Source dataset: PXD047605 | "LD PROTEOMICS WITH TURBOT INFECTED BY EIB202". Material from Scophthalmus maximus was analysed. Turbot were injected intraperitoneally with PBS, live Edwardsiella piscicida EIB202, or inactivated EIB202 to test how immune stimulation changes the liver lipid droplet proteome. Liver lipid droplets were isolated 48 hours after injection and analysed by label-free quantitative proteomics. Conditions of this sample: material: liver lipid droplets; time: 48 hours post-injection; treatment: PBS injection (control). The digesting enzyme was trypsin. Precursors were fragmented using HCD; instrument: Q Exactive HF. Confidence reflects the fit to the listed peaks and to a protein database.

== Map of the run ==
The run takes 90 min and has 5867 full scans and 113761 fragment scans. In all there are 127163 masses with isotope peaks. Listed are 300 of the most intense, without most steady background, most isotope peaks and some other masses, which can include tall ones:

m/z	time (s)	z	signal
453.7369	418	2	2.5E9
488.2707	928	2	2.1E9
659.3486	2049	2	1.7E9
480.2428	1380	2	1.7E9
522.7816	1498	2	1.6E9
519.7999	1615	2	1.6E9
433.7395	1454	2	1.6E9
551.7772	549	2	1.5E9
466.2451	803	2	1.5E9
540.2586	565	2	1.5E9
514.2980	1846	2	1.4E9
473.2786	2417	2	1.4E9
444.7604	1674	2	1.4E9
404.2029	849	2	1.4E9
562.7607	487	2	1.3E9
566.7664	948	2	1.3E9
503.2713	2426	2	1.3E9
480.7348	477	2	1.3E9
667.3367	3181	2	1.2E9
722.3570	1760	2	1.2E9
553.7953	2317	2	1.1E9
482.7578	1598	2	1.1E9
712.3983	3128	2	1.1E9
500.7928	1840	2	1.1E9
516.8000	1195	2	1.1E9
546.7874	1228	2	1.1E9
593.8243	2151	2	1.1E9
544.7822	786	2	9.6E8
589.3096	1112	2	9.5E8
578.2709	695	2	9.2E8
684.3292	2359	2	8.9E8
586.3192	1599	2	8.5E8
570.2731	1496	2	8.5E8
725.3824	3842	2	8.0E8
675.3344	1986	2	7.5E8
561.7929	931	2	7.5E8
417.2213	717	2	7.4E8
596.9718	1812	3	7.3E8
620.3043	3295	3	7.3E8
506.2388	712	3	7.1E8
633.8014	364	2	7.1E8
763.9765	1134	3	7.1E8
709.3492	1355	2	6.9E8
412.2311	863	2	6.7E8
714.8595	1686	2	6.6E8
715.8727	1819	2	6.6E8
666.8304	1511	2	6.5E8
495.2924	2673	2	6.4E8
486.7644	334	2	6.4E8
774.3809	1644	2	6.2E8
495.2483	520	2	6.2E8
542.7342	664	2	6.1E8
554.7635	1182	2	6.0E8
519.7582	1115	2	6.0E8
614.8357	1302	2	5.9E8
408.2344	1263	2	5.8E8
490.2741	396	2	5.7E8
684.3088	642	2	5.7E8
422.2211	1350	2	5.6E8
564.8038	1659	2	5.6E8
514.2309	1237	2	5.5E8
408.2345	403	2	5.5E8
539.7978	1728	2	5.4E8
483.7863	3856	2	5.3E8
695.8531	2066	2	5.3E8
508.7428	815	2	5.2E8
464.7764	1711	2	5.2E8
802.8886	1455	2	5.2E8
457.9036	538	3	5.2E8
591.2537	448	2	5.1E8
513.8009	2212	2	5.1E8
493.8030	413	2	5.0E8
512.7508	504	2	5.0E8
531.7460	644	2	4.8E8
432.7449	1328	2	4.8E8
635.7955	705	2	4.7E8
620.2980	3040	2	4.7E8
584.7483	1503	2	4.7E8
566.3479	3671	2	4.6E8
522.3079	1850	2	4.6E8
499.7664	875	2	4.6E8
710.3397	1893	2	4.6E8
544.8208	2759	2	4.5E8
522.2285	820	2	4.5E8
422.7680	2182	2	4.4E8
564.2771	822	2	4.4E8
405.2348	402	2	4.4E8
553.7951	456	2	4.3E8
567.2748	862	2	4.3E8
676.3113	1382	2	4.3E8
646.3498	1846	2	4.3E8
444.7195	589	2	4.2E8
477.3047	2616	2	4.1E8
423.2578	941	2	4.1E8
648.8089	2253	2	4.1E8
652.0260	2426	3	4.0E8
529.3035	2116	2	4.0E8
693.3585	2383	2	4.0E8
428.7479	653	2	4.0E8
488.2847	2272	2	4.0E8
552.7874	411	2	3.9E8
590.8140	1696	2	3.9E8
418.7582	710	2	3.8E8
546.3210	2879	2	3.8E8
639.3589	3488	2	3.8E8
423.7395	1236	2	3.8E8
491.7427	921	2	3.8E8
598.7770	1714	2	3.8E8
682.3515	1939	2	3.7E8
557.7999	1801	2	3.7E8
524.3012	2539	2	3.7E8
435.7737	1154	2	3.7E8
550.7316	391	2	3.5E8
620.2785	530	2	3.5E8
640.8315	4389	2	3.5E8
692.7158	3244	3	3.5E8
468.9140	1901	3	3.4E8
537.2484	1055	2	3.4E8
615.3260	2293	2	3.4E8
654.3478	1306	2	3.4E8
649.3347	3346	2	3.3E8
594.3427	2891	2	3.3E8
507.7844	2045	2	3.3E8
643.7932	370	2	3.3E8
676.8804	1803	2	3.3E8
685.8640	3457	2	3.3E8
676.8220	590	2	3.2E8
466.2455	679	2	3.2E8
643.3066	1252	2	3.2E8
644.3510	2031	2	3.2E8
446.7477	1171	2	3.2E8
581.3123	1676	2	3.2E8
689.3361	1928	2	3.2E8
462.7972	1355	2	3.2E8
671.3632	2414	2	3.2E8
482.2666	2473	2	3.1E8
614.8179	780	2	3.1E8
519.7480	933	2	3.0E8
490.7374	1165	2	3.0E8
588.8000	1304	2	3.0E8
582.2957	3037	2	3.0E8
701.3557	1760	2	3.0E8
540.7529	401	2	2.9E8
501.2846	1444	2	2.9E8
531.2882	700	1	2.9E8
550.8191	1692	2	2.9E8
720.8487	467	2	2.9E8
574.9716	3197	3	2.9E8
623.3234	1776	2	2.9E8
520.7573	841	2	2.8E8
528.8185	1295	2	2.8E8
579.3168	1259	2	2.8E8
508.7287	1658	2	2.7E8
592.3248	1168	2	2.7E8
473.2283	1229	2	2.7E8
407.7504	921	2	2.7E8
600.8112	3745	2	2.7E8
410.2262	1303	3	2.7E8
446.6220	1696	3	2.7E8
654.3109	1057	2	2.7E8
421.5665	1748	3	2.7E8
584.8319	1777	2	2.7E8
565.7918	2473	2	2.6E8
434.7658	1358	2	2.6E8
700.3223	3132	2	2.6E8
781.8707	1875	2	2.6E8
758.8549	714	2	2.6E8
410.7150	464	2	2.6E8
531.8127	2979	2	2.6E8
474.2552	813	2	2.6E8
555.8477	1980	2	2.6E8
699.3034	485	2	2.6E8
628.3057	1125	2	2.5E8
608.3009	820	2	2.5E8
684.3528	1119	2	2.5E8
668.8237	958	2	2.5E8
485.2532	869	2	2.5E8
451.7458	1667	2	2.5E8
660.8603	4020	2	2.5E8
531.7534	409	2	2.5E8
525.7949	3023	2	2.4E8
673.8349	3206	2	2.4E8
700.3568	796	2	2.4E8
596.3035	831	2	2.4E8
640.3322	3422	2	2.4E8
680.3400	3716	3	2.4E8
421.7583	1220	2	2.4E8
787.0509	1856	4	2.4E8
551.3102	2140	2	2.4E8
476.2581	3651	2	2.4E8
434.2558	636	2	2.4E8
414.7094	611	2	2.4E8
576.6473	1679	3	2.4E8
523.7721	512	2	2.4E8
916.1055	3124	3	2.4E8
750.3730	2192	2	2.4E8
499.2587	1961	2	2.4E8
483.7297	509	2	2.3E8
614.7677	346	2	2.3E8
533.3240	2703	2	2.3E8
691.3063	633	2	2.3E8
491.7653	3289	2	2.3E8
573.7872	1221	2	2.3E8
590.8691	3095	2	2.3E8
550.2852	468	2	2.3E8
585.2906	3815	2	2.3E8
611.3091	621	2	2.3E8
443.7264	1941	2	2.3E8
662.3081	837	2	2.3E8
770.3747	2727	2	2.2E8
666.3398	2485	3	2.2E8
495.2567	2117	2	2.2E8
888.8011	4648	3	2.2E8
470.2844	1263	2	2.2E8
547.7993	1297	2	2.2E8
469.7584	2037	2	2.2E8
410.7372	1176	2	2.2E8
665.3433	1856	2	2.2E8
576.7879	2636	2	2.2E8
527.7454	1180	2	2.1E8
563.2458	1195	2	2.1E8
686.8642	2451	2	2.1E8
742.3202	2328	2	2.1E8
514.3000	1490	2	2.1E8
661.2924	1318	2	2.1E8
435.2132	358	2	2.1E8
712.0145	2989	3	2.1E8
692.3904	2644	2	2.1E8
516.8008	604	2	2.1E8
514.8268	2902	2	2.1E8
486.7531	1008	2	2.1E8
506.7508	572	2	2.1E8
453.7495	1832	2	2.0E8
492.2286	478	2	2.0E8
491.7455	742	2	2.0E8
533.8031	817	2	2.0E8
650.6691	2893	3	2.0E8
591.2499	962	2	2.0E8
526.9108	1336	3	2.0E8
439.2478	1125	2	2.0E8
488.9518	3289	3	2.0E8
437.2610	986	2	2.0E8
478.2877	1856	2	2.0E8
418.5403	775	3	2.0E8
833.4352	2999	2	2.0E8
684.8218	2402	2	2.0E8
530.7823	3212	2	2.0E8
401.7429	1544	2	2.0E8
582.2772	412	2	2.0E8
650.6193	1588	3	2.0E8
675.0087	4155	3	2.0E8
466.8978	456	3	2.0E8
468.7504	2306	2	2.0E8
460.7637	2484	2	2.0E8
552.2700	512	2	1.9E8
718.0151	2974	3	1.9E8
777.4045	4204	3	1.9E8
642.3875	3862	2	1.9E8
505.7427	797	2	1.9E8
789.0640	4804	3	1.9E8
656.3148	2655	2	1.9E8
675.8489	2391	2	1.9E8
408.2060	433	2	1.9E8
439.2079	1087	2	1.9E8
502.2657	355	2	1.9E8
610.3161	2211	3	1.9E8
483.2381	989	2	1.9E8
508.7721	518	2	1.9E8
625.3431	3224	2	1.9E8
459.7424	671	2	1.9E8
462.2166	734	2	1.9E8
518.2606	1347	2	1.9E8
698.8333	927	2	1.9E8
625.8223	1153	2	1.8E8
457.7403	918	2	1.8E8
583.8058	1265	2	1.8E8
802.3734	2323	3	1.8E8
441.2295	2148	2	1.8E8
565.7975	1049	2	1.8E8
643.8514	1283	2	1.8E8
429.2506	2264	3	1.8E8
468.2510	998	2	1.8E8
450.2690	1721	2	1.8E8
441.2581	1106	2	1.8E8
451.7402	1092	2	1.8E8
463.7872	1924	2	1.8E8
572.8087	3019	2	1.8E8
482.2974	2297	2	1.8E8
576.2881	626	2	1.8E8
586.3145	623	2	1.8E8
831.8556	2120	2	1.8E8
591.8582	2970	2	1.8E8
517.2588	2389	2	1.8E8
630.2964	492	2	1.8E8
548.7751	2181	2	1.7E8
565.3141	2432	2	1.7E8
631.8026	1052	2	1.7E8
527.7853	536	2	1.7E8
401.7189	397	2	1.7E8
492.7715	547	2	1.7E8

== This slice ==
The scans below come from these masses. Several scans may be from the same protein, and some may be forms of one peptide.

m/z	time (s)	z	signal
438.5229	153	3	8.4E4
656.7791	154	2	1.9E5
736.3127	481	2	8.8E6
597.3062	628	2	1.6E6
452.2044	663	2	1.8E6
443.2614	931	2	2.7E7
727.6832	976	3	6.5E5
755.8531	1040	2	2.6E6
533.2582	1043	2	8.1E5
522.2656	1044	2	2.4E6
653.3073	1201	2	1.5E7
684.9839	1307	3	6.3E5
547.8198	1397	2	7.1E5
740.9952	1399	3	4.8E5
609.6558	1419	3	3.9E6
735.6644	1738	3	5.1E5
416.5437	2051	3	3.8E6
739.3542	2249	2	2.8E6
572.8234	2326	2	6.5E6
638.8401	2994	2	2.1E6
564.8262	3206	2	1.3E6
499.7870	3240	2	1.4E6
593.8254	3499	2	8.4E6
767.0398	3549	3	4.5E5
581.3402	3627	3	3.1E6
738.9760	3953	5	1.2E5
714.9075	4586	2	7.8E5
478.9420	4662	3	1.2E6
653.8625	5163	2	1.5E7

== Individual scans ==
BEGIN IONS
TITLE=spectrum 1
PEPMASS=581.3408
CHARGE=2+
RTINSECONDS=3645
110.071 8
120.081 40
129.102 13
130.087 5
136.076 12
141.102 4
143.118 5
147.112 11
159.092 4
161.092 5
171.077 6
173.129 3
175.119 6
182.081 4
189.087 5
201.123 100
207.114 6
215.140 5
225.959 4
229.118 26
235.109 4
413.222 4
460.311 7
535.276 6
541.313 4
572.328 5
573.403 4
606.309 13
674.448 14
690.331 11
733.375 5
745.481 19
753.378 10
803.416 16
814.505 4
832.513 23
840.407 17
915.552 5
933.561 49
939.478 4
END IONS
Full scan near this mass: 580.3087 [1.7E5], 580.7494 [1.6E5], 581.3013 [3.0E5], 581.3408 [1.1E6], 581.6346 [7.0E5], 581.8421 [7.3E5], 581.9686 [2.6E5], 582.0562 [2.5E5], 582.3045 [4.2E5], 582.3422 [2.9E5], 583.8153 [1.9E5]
ID: DITSATLSILK (confidence 0.99)
Fragment annotation: 129.102 (y1-H2O), 130.087 (y1-NH3), 147.112 (y1), 161.092 (internal TS-CO), 171.077 (internal TS-H2O), 189.087 (internal TS), 201.123 (a2), 215.140 (internal IT), 229.118 (b2), 460.311 (y4), 674.448 (y6), 745.481 (y7), 814.505 (y8-H2O), 832.513 (y8), 915.552 (y9-H2O), 933.561 (y9)
Further peaks fit a co-eluting peptide: DFKPAMLVSFATTGEK, charge 3, m/z 581.30; its peaks: 535.276 (y5), 606.309 (y6), 690.331 (b6), 753.378 (y7), 803.416 (b7), 840.407 (y8), 939.478 (y9)

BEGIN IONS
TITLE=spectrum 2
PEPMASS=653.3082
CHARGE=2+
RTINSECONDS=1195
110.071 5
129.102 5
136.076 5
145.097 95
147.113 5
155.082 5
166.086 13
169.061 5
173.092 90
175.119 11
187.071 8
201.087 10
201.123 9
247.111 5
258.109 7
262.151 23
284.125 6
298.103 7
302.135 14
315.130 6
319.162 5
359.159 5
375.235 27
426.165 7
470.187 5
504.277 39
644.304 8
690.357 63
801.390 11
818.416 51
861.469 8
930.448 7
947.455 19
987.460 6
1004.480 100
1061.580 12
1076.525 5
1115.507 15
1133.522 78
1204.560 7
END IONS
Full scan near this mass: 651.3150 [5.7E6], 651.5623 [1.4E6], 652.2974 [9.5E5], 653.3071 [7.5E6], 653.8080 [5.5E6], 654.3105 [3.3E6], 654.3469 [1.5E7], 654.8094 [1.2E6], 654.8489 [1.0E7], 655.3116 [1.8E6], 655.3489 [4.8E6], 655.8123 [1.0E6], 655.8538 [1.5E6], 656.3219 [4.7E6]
ID: TAEGEQWELSR (confidence 0.99)
Fragment annotation: 145.097 (a2), 155.082 (b2-H2O), 169.061 (internal EG-H2O), 173.092 (b2), 175.119 (y1), 187.071 (internal EG), 201.087 (internal AE), 201.123 (internal LS), 258.109 (internal EQ), 262.151 (y2), 284.125 (b3-H2O), 302.135 (b3), 315.130 (internal GEQ), 359.159 (b4), 375.235 (y3), 470.187 (b5-H2O), 504.277 (y4), 644.304 (p-H2O^2), 690.357 (y5), 801.390 (y6-NH3), 818.416 (y6), 947.455 (y7), 987.460 (y8-NH3), 1004.480 (y8), 1115.507 (y9-H2O), 1133.522 (y9), 1204.560 (y10)

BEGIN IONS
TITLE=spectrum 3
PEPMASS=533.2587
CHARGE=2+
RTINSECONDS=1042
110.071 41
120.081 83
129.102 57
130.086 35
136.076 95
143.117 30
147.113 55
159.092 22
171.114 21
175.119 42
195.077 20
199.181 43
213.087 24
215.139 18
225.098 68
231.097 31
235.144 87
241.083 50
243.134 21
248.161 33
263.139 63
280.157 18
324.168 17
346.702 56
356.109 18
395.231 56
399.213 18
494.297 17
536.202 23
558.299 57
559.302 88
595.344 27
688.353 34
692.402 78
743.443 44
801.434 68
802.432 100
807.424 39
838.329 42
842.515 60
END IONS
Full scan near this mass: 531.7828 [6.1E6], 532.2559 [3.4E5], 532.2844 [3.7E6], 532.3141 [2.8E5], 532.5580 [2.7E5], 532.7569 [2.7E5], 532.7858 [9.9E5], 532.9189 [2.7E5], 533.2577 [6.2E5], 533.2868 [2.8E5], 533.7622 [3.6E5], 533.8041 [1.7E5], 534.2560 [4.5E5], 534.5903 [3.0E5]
ID: EEDPTVFTK (confidence 0.99)
Fragment annotation: 120.081 (F immonium), 129.102 (y1-H2O), 130.086 (y1-NH3), 147.113 (y1), 231.097 (a2), 241.083 (b2-H2O), 248.161 (y2), 346.702 (y6^2), 356.109 (b3-H2O), 395.231 (y3), 494.297 (y4), 595.344 (y5), 692.402 (y6), 807.424 (y7)

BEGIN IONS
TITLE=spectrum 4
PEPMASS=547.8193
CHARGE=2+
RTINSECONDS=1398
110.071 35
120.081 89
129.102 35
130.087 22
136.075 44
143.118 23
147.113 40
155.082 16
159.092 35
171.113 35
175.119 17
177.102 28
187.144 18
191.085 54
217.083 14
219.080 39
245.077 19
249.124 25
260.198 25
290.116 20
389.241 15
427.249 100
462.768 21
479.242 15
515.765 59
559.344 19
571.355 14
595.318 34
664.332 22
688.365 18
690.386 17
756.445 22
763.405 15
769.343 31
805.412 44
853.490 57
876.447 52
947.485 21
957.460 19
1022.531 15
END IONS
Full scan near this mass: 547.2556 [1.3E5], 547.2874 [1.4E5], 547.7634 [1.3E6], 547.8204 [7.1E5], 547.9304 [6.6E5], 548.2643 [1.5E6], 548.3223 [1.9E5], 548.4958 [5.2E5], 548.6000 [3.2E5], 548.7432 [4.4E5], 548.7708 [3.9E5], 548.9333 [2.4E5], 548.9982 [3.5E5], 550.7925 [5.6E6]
ID: GLAPGQSPVLR (confidence 0.90)
Fragment annotation: 143.118 (a2), 171.113 (b2), 175.119 (y1), 427.249 (y8^2), 462.768 (y9^2), 571.355 (y5), 756.445 (y7), 853.490 (y8)
Further peaks fit a co-eluting peptide: M(+15.99)AADMAVELK, charge 2, m/z 547.76; its peaks: 147.113 (y1), 219.080 (b2), 260.198 (y2), 290.116 (b3), 389.241 (y3), 559.344 (y5), 690.386 (y6), 805.412 (y7), 876.447 (y8), 947.485 (y9)

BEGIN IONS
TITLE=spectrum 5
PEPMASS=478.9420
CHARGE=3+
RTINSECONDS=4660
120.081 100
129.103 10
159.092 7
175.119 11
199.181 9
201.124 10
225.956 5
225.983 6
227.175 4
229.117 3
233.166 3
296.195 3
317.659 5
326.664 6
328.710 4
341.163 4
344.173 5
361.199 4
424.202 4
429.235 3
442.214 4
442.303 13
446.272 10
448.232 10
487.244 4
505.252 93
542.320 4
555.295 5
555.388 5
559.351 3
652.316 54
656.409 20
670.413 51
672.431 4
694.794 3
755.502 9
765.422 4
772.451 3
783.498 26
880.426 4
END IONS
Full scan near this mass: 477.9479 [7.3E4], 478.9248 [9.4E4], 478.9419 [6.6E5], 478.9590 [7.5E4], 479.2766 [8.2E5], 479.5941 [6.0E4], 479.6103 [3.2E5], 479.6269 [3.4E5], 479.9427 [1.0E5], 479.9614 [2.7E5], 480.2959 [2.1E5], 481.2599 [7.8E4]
ID: KLSILDLFGSWR (confidence 0.99)
Fragment annotation: 120.081 (F immonium), 159.092 (W immonium), 175.119 (y1), 199.181 (internal IL-CO), 201.124 (internal LS), 227.175 (internal IL), 229.117 (internal LD), 317.659 (y5-H2O^2), 326.664 (y5^2), 344.173 (y2-NH3), 361.199 (y2), 429.235 (internal SILD), 442.303 (b4), 448.232 (y3), 487.244 (y4-H2O), 505.252 (y4), 555.388 (b5), 652.316 (y5), 670.413 (b6), 755.502 (a7), 783.498 (b7), 880.426 (y7)

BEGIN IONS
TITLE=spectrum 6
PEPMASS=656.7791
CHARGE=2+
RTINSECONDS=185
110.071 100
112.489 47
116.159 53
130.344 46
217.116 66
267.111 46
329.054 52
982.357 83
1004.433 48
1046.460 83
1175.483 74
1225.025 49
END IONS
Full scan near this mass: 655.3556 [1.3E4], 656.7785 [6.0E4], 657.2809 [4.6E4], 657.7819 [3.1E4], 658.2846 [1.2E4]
ID: HEEGGEGGGGDGVR (confidence 0.60)
Fragment annotation: 110.071 (H immonium), 267.111 (b2), 982.357 (b11), 1046.460 (y12), 1175.483 (y13)

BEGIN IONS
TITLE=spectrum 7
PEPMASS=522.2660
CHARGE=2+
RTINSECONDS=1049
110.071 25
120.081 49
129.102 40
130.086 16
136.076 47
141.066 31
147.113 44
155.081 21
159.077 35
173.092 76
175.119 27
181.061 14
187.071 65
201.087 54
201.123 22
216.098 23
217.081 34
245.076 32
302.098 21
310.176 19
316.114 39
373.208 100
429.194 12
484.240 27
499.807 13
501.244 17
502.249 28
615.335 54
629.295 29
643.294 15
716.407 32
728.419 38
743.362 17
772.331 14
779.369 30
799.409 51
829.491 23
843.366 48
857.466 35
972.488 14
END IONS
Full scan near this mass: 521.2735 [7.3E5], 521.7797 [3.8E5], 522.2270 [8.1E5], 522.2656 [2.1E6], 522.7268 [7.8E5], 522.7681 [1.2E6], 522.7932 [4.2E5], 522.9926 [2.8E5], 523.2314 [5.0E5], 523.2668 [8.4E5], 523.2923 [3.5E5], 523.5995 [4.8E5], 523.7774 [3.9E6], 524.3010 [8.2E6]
ID: ADELLEPEK (confidence 0.99)
Fragment annotation: 129.102 (y1-H2O), 130.086 (y1-NH3), 147.113 (y1), 159.077 (a2), 187.071 (b2), 316.114 (b3), 373.208 (y3), 429.194 (b4), 484.240 (y4-H2O), 502.249 (y4), 615.335 (y5), 728.419 (y6), 857.466 (y7), 972.488 (y8)

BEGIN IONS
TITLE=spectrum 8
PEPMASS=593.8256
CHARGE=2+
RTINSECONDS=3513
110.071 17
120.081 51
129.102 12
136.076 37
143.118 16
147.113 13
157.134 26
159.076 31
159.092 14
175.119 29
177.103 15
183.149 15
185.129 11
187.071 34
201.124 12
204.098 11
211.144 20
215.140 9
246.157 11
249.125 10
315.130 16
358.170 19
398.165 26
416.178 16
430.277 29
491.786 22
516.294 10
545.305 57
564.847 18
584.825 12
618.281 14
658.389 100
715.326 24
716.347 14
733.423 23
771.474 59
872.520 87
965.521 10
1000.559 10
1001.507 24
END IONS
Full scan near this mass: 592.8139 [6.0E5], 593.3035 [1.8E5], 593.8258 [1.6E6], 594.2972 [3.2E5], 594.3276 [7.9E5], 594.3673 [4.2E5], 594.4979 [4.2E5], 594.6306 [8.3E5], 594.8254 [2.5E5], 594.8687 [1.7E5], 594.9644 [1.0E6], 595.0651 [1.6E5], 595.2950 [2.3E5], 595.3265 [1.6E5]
ID: DAQTLLDAIAR (confidence 0.99)
Fragment annotation: 157.134 (internal AI-CO), 159.076 (a2), 175.119 (y1), 185.129 (internal AI), 187.071 (b2), 215.140 (internal TL), 246.157 (y2), 315.130 (b3), 398.165 (b4-H2O), 416.178 (b4), 430.277 (y4), 491.786 (y9-H2O^2), 545.305 (y5), 584.825 (p-H2O^2), 658.389 (y6), 771.474 (y7), 872.520 (y8)

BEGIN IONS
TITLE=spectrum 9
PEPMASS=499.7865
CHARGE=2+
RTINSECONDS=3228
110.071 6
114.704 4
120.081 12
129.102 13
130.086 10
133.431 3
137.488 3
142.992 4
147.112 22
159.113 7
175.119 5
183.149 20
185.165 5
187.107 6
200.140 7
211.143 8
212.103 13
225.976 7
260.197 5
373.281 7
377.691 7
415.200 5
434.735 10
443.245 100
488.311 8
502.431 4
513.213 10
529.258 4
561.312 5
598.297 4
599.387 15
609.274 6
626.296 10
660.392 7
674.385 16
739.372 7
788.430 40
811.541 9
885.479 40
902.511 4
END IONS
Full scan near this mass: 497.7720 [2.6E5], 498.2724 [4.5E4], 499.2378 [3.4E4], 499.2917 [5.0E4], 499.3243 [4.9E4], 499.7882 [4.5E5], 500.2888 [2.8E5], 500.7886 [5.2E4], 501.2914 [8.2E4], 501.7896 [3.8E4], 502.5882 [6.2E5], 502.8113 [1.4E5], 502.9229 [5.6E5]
ID: LPNWDLLK (confidence 0.99)
Fragment annotation: 129.102 (y1-H2O), 130.086 (y1-NH3), 147.112 (y1), 183.149 (a2), 211.143 (b2), 212.103 (internal PN), 260.197 (y2), 373.281 (y3), 415.200 (internal WDL), 434.735 (y7-NH3^2), 443.245 (y7^2), 488.311 (y4), 513.213 (internal PNWD), 598.297 (a5), 609.274 (b5-NH3), 626.296 (b5), 674.385 (y5), 739.372 (b6), 788.430 (y6), 885.479 (y7)

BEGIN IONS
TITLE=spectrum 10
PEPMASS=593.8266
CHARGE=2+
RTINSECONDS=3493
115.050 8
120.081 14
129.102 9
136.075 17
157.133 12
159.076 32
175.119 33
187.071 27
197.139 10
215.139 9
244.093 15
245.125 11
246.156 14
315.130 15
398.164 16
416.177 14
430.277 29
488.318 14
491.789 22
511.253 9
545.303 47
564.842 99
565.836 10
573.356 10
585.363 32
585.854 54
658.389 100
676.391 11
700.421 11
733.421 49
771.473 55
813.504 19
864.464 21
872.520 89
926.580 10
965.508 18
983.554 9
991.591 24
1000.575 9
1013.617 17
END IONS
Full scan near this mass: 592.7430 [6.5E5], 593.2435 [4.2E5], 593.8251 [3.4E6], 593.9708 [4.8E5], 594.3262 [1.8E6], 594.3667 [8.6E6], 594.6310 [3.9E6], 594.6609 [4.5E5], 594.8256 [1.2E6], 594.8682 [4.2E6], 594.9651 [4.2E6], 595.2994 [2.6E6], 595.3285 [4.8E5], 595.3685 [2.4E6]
Same precursor as scan 8 and at about the same time. Recurring here: scan 8's b4, y1, y2, y4, y5, y6, y7 and y8.
ID: DAQTLLDAIAR (confidence 0.99)
Fragment annotation: 159.076 (a2), 175.119 (y1), 187.071 (b2), 215.139 (internal TL), 246.156 (y2), 315.130 (b3), 398.164 (b4-H2O), 416.177 (b4), 430.277 (y4), 491.789 (y9-H2O^2), 511.253 (b5-H2O), 545.303 (y5), 658.389 (y6), 771.473 (y7), 872.520 (y8), 983.554 (y9-NH3), 1000.575 (y9)
Further peaks fit a co-eluting peptide: GGEMVETLTMGSTSLIR, charge 3, m/z 594.63; its peaks: 115.050 (b2), 244.093 (b3), 488.318 (y4), 733.421 (y7), 864.464 (y8), 965.508 (y9)

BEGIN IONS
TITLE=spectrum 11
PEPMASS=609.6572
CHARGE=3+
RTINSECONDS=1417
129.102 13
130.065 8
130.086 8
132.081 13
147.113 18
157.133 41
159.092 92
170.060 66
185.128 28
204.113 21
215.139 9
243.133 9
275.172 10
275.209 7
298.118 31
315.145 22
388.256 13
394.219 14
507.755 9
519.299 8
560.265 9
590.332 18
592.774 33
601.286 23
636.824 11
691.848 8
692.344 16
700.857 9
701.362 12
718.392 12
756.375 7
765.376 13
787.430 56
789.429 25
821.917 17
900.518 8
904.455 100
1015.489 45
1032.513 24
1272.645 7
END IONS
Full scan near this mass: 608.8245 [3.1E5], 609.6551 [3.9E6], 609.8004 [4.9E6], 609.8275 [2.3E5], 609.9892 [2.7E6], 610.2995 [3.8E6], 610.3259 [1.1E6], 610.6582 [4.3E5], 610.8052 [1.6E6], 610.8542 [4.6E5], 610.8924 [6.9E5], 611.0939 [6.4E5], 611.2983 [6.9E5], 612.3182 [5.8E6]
ID: ALLEQGADELPAQTDKK (confidence 0.99)
Fragment annotation: 129.102 (y1-H2O), 130.086 (y1-NH3), 147.113 (y1), 157.133 (a2), 185.128 (b2), 275.209 (y2), 394.219 (y7^2), 636.824 (y12^2), 691.848 (y13-H2O^2), 692.344 (y13-NH3^2), 700.857 (y13^2), 701.362 (y13^2 13C), 756.375 (y14-H2O^2), 765.376 (y14^2), 787.430 (y7), 821.917 (y15^2), 900.518 (y8), 1272.645 (y12)
Further peaks fit a co-eluting peptide: WQDAQAMLQK, charge 2, m/z 609.80; its peaks: 275.172 (y2), 315.145 (b2), 388.256 (y3), 519.299 (y4), 590.332 (y5), 718.392 (y6), 789.429 (y7), 904.455 (y8), 1032.513 (y9)

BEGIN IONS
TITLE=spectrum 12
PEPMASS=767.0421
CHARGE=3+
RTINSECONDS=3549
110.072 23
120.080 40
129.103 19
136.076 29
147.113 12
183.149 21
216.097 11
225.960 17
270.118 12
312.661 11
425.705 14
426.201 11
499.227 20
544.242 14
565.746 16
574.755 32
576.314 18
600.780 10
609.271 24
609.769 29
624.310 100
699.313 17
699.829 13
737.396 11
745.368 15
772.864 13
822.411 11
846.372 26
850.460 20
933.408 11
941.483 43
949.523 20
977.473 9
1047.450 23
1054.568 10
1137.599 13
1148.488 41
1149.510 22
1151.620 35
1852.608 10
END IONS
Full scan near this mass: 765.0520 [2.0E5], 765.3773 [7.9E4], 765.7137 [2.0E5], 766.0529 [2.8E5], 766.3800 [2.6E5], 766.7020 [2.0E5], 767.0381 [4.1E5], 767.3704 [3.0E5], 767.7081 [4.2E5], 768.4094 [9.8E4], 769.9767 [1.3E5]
ID: RPDQDSFSNTPIGFIPLGSHN (confidence 0.99)
Fragment annotation: 110.072 (H immonium), 120.080 (F immonium), 216.097 (internal NT), 270.118 (y2), 312.661 (y6^2), 565.746 (b10-H2O^2), 574.755 (b10^2), 576.314 (y11^2), 624.310 (y6), 699.313 (b6), 737.396 (y7), 772.864 (b14-H2O^2), 846.372 (b7), 933.408 (b8), 941.483 (y9), 1047.450 (b9), 1054.568 (y10), 1148.488 (b10), 1151.620 (y11)

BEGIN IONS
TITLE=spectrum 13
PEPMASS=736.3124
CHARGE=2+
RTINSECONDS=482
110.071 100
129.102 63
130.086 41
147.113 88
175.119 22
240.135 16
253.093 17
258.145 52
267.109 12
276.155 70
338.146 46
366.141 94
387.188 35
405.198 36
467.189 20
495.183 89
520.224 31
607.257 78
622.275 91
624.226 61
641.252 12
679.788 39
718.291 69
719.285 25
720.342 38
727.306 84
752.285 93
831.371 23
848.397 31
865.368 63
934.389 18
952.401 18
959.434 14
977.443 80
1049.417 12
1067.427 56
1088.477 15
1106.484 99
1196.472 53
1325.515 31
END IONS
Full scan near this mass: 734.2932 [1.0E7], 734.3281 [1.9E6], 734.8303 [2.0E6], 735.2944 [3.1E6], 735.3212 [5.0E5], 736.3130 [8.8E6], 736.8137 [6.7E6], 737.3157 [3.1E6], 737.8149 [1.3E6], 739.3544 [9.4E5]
ID: (+42.01)-ADHEEQLSDEEK (confidence 0.99)
Fragment annotation: 110.071 (H immonium), 129.102 (y1-H2O), 130.086 (y1-NH3), 147.113 (y1), 253.093 (internal DH), 258.145 (y2-H2O), 267.109 (internal HE), 276.155 (y2), 338.146 (a3), 366.141 (b3), 387.188 (y3-H2O), 405.198 (y3), 467.189 (a4), 495.183 (b4), 520.224 (y4), 607.257 (y5), 622.275 (y10^2), 624.226 (b5), 679.788 (y11^2), 720.342 (y6), 727.306 (p-H2O^2), 752.285 (b6), 831.371 (y7-NH3), 848.397 (y7), 865.368 (b7), 934.389 (b8-H2O), 952.401 (b8), 959.434 (y8-H2O), 977.443 (y8), 1049.417 (b9-H2O), 1067.427 (b9), 1088.477 (y9-H2O), 1106.484 (y9), 1196.472 (b10), 1325.515 (b11)

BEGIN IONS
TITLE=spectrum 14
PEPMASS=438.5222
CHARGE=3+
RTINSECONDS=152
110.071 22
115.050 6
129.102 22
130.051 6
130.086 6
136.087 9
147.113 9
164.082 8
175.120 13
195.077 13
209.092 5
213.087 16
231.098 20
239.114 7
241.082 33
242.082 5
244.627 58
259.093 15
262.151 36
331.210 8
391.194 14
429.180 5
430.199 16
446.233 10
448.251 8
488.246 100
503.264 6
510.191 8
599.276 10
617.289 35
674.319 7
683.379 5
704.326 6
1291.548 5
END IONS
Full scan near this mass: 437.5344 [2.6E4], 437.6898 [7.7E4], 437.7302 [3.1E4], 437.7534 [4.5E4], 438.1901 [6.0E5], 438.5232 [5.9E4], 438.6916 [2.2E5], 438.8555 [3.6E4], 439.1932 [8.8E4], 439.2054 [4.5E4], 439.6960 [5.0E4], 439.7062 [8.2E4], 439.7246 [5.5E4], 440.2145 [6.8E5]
ID: HEEGGEGGGGDGVR at M+1 (confidence 0.99)
Fragment annotation: 110.071 (H immonium), 175.120 (y1), 239.114 (a2), 331.210 (y3), 446.233 (y4), 503.264 (y5), 510.191 (b5), 617.289 (y7), 674.319 (y8)

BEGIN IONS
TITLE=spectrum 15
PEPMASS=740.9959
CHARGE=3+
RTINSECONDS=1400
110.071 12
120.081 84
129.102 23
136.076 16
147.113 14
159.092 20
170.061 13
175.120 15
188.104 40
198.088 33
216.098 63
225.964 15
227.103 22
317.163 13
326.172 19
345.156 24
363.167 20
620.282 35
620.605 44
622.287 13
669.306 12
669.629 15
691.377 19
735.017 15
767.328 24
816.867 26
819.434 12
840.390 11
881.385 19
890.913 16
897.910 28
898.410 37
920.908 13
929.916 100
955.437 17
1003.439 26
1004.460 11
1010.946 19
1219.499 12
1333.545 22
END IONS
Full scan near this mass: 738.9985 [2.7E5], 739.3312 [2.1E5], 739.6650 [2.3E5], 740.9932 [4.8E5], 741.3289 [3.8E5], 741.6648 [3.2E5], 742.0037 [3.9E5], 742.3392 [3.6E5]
ID: NTFPEVTVNSEEHDNM(+15.99)VDK (confidence 0.99)
Fragment annotation: 110.071 (H immonium), 120.081 (F immonium), 129.102 (y1-H2O), 147.113 (y1), 188.104 (a2), 198.088 (b2-H2O), 216.098 (b2), 227.103 (internal PE), 326.172 (internal PEV), 345.156 (b3-H2O), 363.167 (b3), 622.287 (y5), 767.328 (y13^2), 816.867 (y14^2), 881.385 (y15^2), 897.910 (y16-CH4SO^2), 898.410 (y16-CH4SO^2 13C), 920.908 (y16-H2O^2), 929.916 (y16^2), 1003.439 (y17^2), 1219.499 (y10), 1333.545 (y11)

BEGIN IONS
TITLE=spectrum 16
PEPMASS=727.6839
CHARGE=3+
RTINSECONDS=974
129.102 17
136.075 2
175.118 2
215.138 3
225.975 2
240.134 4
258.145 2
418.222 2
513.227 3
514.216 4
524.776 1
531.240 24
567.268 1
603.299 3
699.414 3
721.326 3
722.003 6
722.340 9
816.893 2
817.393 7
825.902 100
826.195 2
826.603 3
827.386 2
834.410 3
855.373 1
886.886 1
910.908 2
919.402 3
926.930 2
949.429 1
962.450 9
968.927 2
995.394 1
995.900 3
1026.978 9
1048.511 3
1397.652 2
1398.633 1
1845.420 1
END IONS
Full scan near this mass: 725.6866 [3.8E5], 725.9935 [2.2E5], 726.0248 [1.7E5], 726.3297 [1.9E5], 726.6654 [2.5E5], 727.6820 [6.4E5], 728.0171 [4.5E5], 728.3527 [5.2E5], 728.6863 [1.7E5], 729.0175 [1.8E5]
ID: KEASDPRPHDVDSSLEGWR (confidence 0.99)
Fragment annotation: 175.118 (y1), 240.134 (b2-H2O), 258.145 (b2), 418.222 (y3), 513.227 (b5-H2O), 514.216 (b5-NH3), 531.240 (b5), 567.268 (b10^2), 603.299 (internal PRPHD), 722.003 (p-NH3^3), 722.340 (p-NH3^3 13C), 816.893 (y14-H2O^2), 817.393 (y7-NH3), 825.902 (y14^2), 834.410 (y7), 910.908 (b17^2), 926.930 (y16^2), 949.429 (y8), 962.450 (y17^2), 1026.978 (y18^2), 1048.511 (y9), 1397.652 (y12)

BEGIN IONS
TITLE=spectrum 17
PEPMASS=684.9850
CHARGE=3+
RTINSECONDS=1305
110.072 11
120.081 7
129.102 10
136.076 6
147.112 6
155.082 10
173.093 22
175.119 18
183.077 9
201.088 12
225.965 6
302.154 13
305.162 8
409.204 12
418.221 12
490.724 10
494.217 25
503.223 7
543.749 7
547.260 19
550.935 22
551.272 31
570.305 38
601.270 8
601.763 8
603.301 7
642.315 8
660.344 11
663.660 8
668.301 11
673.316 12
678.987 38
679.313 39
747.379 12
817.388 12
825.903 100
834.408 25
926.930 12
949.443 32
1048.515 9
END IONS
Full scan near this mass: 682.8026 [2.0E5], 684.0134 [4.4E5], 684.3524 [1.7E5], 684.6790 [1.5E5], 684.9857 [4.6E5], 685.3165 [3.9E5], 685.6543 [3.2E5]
Against scan 16, this peptide measures about 128.10 Da lighter. Recurring here: scan 16's y1, y3, y7, y8, y9, y14^2 and y16^2. Shifted by that mass, divided by the ion's charge: scan 16's b10^2 to 503.223 (b9^2 here).
ID: EASDPRPHDVDSSLEGWR (confidence 0.99)
Fragment annotation: 110.072 (H immonium), 173.093 (a2), 175.119 (y1), 183.077 (b2-H2O), 201.088 (b2), 409.204 (y7-NH3^2), 418.221 (y3), 494.217 (b9-H2O^2), 503.223 (b9^2), 543.749 (b10-H2O^2), 547.260 (y4), 601.270 (b11-H2O^2), 601.763 (b11-NH3^2), 603.301 (internal PRPHD), 660.344 (y5), 678.987 (p-H2O^3), 679.313 (p-NH3^3), 747.379 (y6), 817.388 (y7-NH3), 825.903 (y14^2), 834.408 (y7), 926.930 (y16^2), 949.443 (y8), 1048.515 (y9)

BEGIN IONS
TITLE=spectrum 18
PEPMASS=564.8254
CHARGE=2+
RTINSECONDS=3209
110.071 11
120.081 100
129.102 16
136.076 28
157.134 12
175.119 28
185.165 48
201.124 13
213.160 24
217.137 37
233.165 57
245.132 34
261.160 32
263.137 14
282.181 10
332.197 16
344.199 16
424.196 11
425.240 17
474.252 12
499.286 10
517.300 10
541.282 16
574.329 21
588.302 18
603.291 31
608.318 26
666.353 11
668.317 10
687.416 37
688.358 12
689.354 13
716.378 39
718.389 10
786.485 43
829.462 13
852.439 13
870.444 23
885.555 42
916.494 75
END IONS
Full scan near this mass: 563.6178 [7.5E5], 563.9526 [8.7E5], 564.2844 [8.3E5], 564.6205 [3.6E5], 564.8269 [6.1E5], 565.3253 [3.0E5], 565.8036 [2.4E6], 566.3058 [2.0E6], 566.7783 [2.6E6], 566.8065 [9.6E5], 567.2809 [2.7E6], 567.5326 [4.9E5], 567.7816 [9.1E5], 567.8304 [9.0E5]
ID: VLSLLEMPAR (confidence 0.99)
Fragment annotation: 175.119 (y1), 185.165 (a2), 213.160 (b2), 282.181 (b3-H2O), 474.252 (y4), 603.291 (y5), 716.378 (y6), 829.462 (y7), 916.494 (y8)
Further peaks fit a co-eluting peptide: MLVVLLQGTR, charge 2, m/z 565.34; its peaks: 245.132 (b2), 344.199 (b3), 574.329 (y5), 687.416 (y6), 786.485 (y7), 885.555 (y8)

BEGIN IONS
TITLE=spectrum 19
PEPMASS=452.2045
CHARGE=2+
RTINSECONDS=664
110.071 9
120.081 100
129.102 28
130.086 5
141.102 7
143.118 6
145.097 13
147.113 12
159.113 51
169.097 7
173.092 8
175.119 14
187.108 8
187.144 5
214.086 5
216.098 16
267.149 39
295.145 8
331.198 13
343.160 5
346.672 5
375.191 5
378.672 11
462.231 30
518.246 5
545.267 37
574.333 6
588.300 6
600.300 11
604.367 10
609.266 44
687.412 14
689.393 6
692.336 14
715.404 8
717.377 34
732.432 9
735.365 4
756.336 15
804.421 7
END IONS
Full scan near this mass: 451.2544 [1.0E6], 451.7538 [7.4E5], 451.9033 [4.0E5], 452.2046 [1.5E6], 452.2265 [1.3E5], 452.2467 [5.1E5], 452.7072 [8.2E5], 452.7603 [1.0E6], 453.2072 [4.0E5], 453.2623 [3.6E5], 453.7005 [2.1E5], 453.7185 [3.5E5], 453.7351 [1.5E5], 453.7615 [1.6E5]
ID: FFM(+15.99)SAER (confidence 0.99)
Fragment annotation: 120.081 (F immonium), 175.119 (y1), 267.149 (a2), 295.145 (b2), 346.672 (y6-CH4SO^2), 378.672 (y6^2), 462.231 (y4), 545.267 (y5-CH4SO), 609.266 (y5), 692.336 (y6-CH4SO), 756.336 (y6)

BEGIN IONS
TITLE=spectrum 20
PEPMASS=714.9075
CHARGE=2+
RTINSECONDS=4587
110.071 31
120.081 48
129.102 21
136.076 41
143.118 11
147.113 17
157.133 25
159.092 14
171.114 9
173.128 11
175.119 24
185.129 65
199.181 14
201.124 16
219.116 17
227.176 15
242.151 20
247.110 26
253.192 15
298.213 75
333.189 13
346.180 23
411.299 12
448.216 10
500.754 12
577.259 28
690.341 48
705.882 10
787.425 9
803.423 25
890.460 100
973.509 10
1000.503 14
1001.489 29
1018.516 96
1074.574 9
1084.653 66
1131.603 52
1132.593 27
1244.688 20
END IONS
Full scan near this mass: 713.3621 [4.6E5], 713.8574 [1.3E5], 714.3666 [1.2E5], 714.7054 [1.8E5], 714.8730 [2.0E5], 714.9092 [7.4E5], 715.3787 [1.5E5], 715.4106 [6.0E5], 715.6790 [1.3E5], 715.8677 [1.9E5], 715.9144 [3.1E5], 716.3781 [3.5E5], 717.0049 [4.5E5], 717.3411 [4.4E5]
ID: IALLQSLLEDASR (confidence 0.99)
Fragment annotation: 157.133 (a2), 173.128 (internal SL-CO), 175.119 (y1), 185.129 (b2), 199.181 (internal LL-CO), 201.124 (internal SL), 227.176 (internal LL), 242.151 (internal LQ), 298.213 (b3), 333.189 (y3), 411.299 (b4), 448.216 (y4), 500.754 (y9-H2O^2), 577.259 (y5), 690.341 (y6), 803.423 (y7), 890.460 (y8), 1000.503 (y9-H2O), 1001.489 (y9-NH3), 1018.516 (y9), 1131.603 (y10), 1244.688 (y11)

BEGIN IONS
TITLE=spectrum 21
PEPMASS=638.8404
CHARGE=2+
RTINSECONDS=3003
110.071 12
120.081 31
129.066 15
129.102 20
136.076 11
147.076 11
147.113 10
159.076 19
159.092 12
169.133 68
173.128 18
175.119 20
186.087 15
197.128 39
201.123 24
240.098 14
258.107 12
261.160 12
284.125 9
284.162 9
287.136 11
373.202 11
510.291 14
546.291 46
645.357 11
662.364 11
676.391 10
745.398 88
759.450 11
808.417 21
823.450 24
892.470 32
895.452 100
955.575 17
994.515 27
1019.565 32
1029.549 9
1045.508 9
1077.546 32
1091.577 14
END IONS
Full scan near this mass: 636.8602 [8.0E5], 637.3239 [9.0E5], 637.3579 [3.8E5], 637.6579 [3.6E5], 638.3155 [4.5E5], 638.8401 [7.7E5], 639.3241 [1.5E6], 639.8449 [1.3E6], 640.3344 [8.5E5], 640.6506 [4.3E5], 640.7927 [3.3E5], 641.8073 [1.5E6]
ID: EQPVFALM(+15.99)GLR (confidence 0.90)
Fragment annotation: 120.081 (F immonium), 175.119 (y1), 240.098 (b2-H2O), 258.107 (b2), 510.291 (y9^2), 676.391 (y6), 759.450 (y7-CH4SO), 823.450 (y7), 955.575 (y9-CH4SO), 1019.565 (y9)
Further peaks fit a co-eluting peptide: DAPVSYEDLLR, charge 2, m/z 639.32; its peaks: 284.125 (b3), 645.357 (y5), 808.417 (y6), 895.452 (y7), 994.515 (y8), 1091.577 (y9)

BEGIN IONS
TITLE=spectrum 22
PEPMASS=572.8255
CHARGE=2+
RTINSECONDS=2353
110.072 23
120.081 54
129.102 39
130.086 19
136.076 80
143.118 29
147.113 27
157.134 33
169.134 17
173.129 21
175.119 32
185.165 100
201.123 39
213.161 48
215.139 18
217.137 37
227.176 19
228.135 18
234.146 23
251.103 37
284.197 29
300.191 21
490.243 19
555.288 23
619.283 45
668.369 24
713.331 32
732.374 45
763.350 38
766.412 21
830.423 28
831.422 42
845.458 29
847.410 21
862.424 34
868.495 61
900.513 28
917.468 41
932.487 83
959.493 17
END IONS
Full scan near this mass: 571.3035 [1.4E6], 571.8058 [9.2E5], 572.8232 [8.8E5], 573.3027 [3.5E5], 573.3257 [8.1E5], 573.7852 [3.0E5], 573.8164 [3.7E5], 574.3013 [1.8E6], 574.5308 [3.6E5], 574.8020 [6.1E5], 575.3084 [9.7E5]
Against scan 18, the neutral mass is about 16.00 Da heavier. Recurring here: scan 18's b2 and y1. Shifted by that mass: scan 18's y4 to 490.243, y5 to 619.283, y6 to 732.374, y7 to 845.458, y8 to 932.487.
ID: VLSLLEM(+15.99)PAR (confidence 0.99)
Fragment annotation: 175.119 (y1), 185.165 (a2), 213.161 (b2), 300.191 (b3), 490.243 (y4), 555.288 (y5-CH4SO), 619.283 (y5), 668.369 (y6-CH4SO), 732.374 (y6), 845.458 (y7), 932.487 (y8)

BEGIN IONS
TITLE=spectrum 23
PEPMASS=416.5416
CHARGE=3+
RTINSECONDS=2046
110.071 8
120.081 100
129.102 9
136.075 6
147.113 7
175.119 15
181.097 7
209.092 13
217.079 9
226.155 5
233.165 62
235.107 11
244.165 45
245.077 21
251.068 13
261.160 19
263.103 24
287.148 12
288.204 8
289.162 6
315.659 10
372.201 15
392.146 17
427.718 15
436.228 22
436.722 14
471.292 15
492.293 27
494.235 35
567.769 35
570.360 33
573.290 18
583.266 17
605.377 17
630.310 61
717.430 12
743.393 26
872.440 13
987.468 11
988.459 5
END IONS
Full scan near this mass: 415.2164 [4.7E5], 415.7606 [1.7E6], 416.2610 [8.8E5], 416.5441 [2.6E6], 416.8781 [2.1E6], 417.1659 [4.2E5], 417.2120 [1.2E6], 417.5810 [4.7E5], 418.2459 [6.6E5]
ID: IFDELGHFNR (confidence 0.90)
Fragment annotation: 110.071 (H immonium), 120.081 (F immonium), 175.119 (y1), 233.165 (a2), 235.107 (internal FD-CO), 245.077 (internal DE), 261.160 (b2), 263.103 (internal FD), 287.148 (y4^2), 289.162 (y2), 315.659 (y5^2), 372.201 (y6^2), 392.146 (internal FDE), 427.718 (y7-H2O^2), 436.228 (y3), 436.722 (y7^2), 494.235 (y8^2), 567.769 (y9^2), 573.290 (y4), 630.310 (y5), 743.393 (y6), 872.440 (y7), 987.468 (y8)

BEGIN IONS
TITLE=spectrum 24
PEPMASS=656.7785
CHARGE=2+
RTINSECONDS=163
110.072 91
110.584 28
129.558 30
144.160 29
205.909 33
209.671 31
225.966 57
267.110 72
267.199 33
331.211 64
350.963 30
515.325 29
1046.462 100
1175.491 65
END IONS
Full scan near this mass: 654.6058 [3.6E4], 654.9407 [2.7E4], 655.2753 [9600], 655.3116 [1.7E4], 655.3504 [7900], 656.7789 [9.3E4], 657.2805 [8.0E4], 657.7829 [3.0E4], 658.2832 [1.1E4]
ID: HEEGGEGGGGDGVR (confidence 0.60)
Fragment annotation: 110.072 (H immonium), 267.110 (b2), 331.211 (y3), 1046.462 (y12), 1175.491 (y13)

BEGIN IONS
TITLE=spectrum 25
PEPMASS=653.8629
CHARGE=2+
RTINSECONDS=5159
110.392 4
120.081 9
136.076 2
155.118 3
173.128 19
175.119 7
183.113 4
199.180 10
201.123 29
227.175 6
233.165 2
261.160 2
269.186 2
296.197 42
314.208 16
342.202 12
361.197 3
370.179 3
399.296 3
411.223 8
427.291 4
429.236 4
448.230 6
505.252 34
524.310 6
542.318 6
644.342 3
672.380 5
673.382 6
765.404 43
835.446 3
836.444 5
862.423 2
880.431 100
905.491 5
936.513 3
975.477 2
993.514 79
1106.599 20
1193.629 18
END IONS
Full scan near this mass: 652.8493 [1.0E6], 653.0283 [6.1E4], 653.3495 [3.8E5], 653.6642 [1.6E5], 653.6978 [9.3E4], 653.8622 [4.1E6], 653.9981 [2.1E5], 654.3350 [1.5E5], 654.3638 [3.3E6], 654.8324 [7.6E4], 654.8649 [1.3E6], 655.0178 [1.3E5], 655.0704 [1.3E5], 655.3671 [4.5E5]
Against scan 5, the neutral mass is about 128.09 Da lighter. The peaks in common include that scan's y1, y2, y3, y4 and y7. Shifted by that mass: scan 5's b4 to 314.208 (b3 here), b5 to 427.291 (b4 here), b6 to 542.318 (b5 here).
ID: LSILDLFGSWR (confidence 0.99)
Fragment annotation: 120.081 (F immonium), 173.128 (a2), 175.119 (y1), 183.113 (b2-H2O), 199.180 (internal IL-CO), 201.123 (b2), 227.175 (internal IL), 233.165 (internal LF-CO), 261.160 (internal LF), 296.197 (b3-H2O), 314.208 (b3), 342.202 (internal ILD), 361.197 (y2), 399.296 (a4), 427.291 (b4), 429.236 (internal SILD), 448.230 (y3), 505.252 (y4), 524.310 (b5-H2O), 542.318 (b5), 765.404 (y6), 862.423 (y7-H2O), 880.431 (y7), 993.514 (y8), 1106.599 (y9), 1193.629 (y10)

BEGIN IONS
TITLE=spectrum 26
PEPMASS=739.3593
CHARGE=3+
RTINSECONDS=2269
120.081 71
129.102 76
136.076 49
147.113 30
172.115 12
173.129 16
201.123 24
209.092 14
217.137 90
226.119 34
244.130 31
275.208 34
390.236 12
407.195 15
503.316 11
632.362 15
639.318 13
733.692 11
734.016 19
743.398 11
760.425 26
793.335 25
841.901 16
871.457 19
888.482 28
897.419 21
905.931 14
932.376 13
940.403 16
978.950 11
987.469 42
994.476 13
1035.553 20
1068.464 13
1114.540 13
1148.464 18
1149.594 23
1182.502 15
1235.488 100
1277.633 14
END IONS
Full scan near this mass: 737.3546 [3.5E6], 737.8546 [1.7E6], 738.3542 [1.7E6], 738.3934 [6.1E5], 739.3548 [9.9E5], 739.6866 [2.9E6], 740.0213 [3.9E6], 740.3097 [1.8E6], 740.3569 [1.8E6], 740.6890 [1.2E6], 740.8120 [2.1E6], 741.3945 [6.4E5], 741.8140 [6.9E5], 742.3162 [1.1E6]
ID: VEGYEEQVLITEHGDLGNGR at M+1 (confidence 0.25); or KADEDHFREQQALNESVAK at M+1 (confidence 0.20); or VEGYEEQVLITEHGDLGN(+0.98)GR (confidence 0.10)
Fragment annotation (top candidate): 136.076 (Y immonium), 201.123 (a2)

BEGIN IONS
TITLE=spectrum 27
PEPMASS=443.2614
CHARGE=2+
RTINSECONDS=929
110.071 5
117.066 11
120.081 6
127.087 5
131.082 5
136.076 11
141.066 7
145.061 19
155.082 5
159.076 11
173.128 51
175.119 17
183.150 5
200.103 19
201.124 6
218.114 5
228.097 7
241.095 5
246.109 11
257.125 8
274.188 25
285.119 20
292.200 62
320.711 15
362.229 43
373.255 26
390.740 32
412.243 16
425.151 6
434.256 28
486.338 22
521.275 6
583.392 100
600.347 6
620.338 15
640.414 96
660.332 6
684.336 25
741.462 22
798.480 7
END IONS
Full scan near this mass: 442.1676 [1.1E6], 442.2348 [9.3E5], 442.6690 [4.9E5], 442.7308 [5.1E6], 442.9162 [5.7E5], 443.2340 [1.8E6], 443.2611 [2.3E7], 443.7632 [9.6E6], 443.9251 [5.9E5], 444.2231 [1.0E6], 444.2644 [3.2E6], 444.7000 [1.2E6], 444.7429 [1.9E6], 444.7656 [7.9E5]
ID: SGTGPLVVR (confidence 0.99)
Fragment annotation: 117.066 (a2), 127.087 (internal GP-CO), 131.082 (internal GT-CO), 141.066 (internal GT-H2O), 145.061 (b2), 155.082 (internal GP), 159.076 (internal GT), 175.119 (y1), 218.114 (a3), 228.097 (b3-H2O), 246.109 (b3), 274.188 (y2), 285.119 (b4-H2O), 292.200 (y5^2), 320.711 (y6^2), 362.229 (y7-H2O^2), 373.255 (y3), 390.740 (y8-H2O^2), 434.256 (p-H2O^2), 486.338 (y4), 583.392 (y5), 640.414 (y6), 741.462 (y7), 798.480 (y8)

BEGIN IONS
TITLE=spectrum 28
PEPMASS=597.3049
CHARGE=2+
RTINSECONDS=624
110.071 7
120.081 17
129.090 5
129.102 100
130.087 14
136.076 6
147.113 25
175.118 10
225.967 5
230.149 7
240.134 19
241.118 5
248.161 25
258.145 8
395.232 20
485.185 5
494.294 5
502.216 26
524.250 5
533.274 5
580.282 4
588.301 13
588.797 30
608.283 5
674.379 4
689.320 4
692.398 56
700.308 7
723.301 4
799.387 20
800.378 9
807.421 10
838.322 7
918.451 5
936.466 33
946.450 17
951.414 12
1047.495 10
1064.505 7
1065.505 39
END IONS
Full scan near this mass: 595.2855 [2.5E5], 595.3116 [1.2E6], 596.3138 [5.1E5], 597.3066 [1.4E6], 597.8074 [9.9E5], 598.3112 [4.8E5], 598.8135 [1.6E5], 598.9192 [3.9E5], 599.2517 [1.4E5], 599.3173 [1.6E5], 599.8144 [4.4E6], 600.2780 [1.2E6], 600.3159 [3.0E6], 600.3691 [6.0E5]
Compared with scan 3, the neutral mass is about 128.09 Da heavier. Shared peaks include that scan's y1, y2, y3, y4, y6 and y7.
ID: KEEDPTVFTK (confidence 0.99)
Fragment annotation: 120.081 (F immonium), 129.102 (y1-H2O), 130.087 (y1-NH3), 147.113 (y1), 230.149 (a2), 240.134 (b2-H2O), 241.118 (b2-NH3), 248.161 (y2), 258.145 (b2), 395.232 (y3), 485.185 (b4-NH3), 494.294 (y4), 502.216 (b4), 524.250 (b9^2), 588.301 (p-H2O^2), 588.797 (p-NH3^2), 674.379 (y6-H2O), 692.398 (y6), 700.308 (b6), 799.387 (b7), 807.421 (y7), 918.451 (y8-H2O), 936.466 (y8), 946.450 (b8), 1047.495 (b9), 1065.505 (y9)

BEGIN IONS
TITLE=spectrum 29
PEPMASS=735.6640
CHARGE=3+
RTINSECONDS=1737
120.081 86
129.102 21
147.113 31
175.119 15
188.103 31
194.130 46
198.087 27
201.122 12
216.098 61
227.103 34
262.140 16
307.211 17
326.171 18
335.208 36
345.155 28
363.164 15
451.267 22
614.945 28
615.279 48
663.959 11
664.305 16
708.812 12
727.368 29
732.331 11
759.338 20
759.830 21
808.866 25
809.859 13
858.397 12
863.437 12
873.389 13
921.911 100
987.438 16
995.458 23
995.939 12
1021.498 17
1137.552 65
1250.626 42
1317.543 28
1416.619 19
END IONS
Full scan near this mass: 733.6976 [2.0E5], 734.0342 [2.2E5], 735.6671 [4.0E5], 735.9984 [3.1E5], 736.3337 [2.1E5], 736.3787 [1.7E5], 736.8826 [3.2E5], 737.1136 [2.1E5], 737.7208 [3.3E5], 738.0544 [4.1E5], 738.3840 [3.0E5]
Compared with scan 15, the neutral mass is about 16.00 Da lighter. The peaks in common include that scan's b2, b3 and y1. Moved by the same mass, divided by the ion's charge: that scan's y11 to 1317.543, y13^2 to 759.338, y14^2 to 808.866, y15^2 to 873.389, y16^2 to 921.911.
ID: NTFPEVTVNSEEHDNMVDK (confidence 0.99)
Fragment annotation: 120.081 (F immonium), 129.102 (y1-H2O), 147.113 (y1), 188.103 (a2), 198.087 (b2-H2O), 201.122 (internal VT), 216.098 (b2), 227.103 (internal PE), 262.140 (y2), 326.171 (internal PEV), 345.155 (b3-H2O), 363.164 (b3), 614.945 (y16^3), 615.279 (y16^3 13C), 708.812 (y12^2), 759.338 (y13^2), 808.866 (y14^2), 873.389 (y15^2), 921.911 (y16^2), 987.438 (y8), 995.458 (y17^2), 1317.543 (y11), 1416.619 (y12)

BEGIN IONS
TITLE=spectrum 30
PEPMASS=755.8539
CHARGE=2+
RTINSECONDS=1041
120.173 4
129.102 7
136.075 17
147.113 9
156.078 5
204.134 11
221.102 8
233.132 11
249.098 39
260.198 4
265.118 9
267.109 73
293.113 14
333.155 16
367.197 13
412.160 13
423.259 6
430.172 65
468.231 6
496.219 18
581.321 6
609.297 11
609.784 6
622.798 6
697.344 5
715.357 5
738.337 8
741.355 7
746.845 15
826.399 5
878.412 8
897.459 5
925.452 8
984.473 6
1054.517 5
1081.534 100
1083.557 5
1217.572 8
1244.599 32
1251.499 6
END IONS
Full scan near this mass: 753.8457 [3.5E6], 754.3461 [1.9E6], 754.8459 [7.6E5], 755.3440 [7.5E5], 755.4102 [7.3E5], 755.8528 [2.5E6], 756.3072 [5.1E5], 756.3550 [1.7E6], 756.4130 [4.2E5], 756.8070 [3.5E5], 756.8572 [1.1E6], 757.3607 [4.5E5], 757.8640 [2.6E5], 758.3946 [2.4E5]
ID: EHYPSGVC(+57.02)TIYGK (confidence 0.99)
Fragment annotation: 129.102 (y1-H2O), 136.075 (Y immonium), 147.113 (y1), 204.134 (y2), 249.098 (b2-H2O), 267.109 (b2), 367.197 (y3), 412.160 (b3-H2O), 430.172 (b3), 622.798 (y11^2), 741.355 (y6), 746.845 (p-H2O^2), 984.473 (y9), 1081.534 (y10), 1244.599 (y11)

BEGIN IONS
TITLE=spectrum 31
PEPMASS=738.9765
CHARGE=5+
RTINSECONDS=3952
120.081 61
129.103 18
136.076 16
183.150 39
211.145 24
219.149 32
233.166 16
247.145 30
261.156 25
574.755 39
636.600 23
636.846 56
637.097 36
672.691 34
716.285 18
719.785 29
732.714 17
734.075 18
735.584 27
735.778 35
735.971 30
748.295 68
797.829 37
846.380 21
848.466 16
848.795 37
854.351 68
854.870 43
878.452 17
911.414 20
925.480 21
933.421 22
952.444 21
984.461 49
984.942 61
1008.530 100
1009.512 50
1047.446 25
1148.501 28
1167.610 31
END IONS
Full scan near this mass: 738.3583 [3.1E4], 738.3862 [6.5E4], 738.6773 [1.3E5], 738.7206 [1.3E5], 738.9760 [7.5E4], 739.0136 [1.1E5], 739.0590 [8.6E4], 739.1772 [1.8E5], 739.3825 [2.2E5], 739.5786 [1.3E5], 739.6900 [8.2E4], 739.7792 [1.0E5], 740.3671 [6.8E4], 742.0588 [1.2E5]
Compared with scan 12, this peptide measures about 1391.74 Da heavier. Shared peaks include that scan's b7, b8, b9, b10 and b10^2. Moved by the same mass, divided by the ion's charge: scan 12's y6^2 to 1008.530 (y19^2 here).
ID: RPDQDSFSNTPIGFIPLGSHNSLSPSLHLLSDNK (confidence 0.60)
Fragment annotation: 120.081 (F immonium), 129.103 (y1-H2O), 261.156 (y2), 574.755 (b10^2), 672.691 (y19^3), 735.584 (p-NH3^5), 735.778 (p-NH3^5 13C), 846.380 (b7), 848.466 (y24^3), 848.795 (y24^3 13C), 933.421 (b8), 1008.530 (y19^2), 1047.446 (b9), 1148.501 (b10)

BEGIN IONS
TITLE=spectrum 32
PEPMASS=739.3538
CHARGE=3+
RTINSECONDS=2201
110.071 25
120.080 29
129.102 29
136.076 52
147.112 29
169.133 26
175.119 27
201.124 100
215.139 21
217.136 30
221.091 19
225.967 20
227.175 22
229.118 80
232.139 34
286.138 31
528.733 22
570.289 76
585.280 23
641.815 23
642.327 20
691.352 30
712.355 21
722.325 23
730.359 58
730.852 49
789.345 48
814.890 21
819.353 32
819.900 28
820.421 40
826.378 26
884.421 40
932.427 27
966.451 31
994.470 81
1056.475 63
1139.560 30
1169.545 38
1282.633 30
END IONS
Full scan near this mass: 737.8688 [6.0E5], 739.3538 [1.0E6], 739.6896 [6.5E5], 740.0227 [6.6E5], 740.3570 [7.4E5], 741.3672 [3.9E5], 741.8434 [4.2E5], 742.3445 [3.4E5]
ID: VEGYEEQVLITEHGDLGN(+0.98)GR (confidence 0.95)
Fragment annotation: 110.071 (H immonium), 136.076 (Y immonium), 175.119 (y1), 201.124 (a2), 215.139 (internal IT), 221.091 (internal GY), 227.175 (internal LI), 229.118 (b2), 232.139 (y2), 286.138 (b3), 528.733 (y10^2), 585.280 (y11^2), 641.815 (y12^2), 691.352 (y13^2), 819.900 (y15^2), 826.378 (y8), 884.421 (y16^2), 994.470 (y18^2), 1056.475 (y10), 1169.545 (y11), 1282.633 (y12)

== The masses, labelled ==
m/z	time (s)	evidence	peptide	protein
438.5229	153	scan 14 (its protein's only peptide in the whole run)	HEEGGEGGGGDGVR at M+1	tmub1 (rests on one peptide)
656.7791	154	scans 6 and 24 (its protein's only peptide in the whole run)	HEEGGEGGGGDGVR (uncertain)	tmub1, if the peptide is right (rests on one peptide)
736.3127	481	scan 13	(+42.01)-ADHEEQLSDEEK	F-actin-capping protein subunit alpha (A0A2U9BUI4)
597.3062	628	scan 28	KEEDPTVFTK	AGK
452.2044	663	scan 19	FFM(+15.99)SAER	AGK
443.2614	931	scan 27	SGTGPLVVR	Putative solute carrier family 22 member 16 (A0A2U9CTX9)
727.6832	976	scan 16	KEASDPRPHDVDSSLEGWR	F-actin-capping protein subunit alpha (A0A2U9BUI4)
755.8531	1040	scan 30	EHYPSGVC(+57.02)TIYGK	F-actin-capping protein subunit alpha (A0A2U9BUI4)
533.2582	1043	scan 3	EEDPTVFTK	AGK
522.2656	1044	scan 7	ADELLEPEK	Putative solute carrier family 22 member 16 (A0A2U9CTX9)
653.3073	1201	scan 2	TAEGEQWELSR	Putative solute carrier family 22 member 16 (A0A2U9CTX9)
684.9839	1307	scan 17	EASDPRPHDVDSSLEGWR	F-actin-capping protein subunit alpha (A0A2U9BUI4)
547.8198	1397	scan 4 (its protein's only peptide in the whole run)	GLAPGQSPVLR	PTBP3 (rests on one peptide)
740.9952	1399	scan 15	NTFPEVTVNSEEHDNM(+15.99)VDK	inositol-phosphate phosphatase (A0A6A4TKQ6)
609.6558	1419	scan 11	ALLEQGADELPAQTDKK	Putative solute carrier family 22 member 16 (A0A2U9CTX9)
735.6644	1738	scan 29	NTFPEVTVNSEEHDNMVDK	inositol-phosphate phosphatase (A0A6A4TKQ6)
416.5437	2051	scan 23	IFDELGHFNR	Putative solute carrier family 22 member 16 (A0A2U9CTX9)
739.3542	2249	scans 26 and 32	VEGYEEQVLITEHGDLGN(+0.98)GR	F-actin-capping protein subunit alpha (A0A2U9BUI4)
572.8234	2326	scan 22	VLSLLEM(+15.99)PAR	inositol-phosphate phosphatase (A0A6A4TKQ6)
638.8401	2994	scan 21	EQPVFALM(+15.99)GLR	AGK
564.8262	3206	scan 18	VLSLLEMPAR	inositol-phosphate phosphatase (A0A6A4TKQ6)
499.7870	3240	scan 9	LPNWDLLK	inositol-phosphate phosphatase (A0A6A4TKQ6)
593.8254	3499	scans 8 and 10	DAQTLLDAIAR	Putative solute carrier family 22 member 16 (A0A2U9CTX9)
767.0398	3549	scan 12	RPDQDSFSNTPIGFIPLGSHN	AGK
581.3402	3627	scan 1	DITSATLSILK	AGK
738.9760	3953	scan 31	RPDQDSFSNTPIGFIPLGSHNSLSPSLHLLSDNK (uncertain)	AGK, if the peptide is right
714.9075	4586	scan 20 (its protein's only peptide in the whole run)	IALLQSLLEDASR	Protein Hook homolog 3 (A0A6A4SLY7) (rests on one peptide)
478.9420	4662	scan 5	KLSILDLFGSWR	Putative solute carrier family 22 member 16 (A0A2U9CTX9)
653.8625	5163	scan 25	LSILDLFGSWR	Putative solute carrier family 22 member 16 (A0A2U9CTX9)

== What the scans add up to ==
- Scans 1, 3, 12, 19, 21 and 28: 6 peptides of Acylglycerol kinase, mitochondrial (AGK, A0A8D3C4I2). These scans cover residues 141-161, 177-187, 203-213, 355-364 and 409-415 of its 425 residues. Scan 31 may belong here too.
- Scans 2, 5, 7, 8, 10, 11, 23, 25 and 27: 8 peptides of Putative solute carrier family 22 member 16 (SMAX5B_019577, A0A2U9CTX9). These scans cover residues 6-15, 77-96, 299-309, 319-327 and 333-360 of its 565 residues.
- Scans 9, 15, 18, 22 and 29: 3 peptides of inositol-phosphate phosphatase (F2P81_001070, A0A6A4TKQ6). These scans cover residues 131-149, 280-289 and 360-367 of its 368 residues.
- Scans 13, 16, 17, 30 and 32: 5 peptides of F-actin-capping protein subunit alpha (F2P81_006279, A0A2U9BUI4). These scans cover residues 2-13, 67-86, 103-121 and 134-146 of its 286 residues. Scan 26 may belong here too.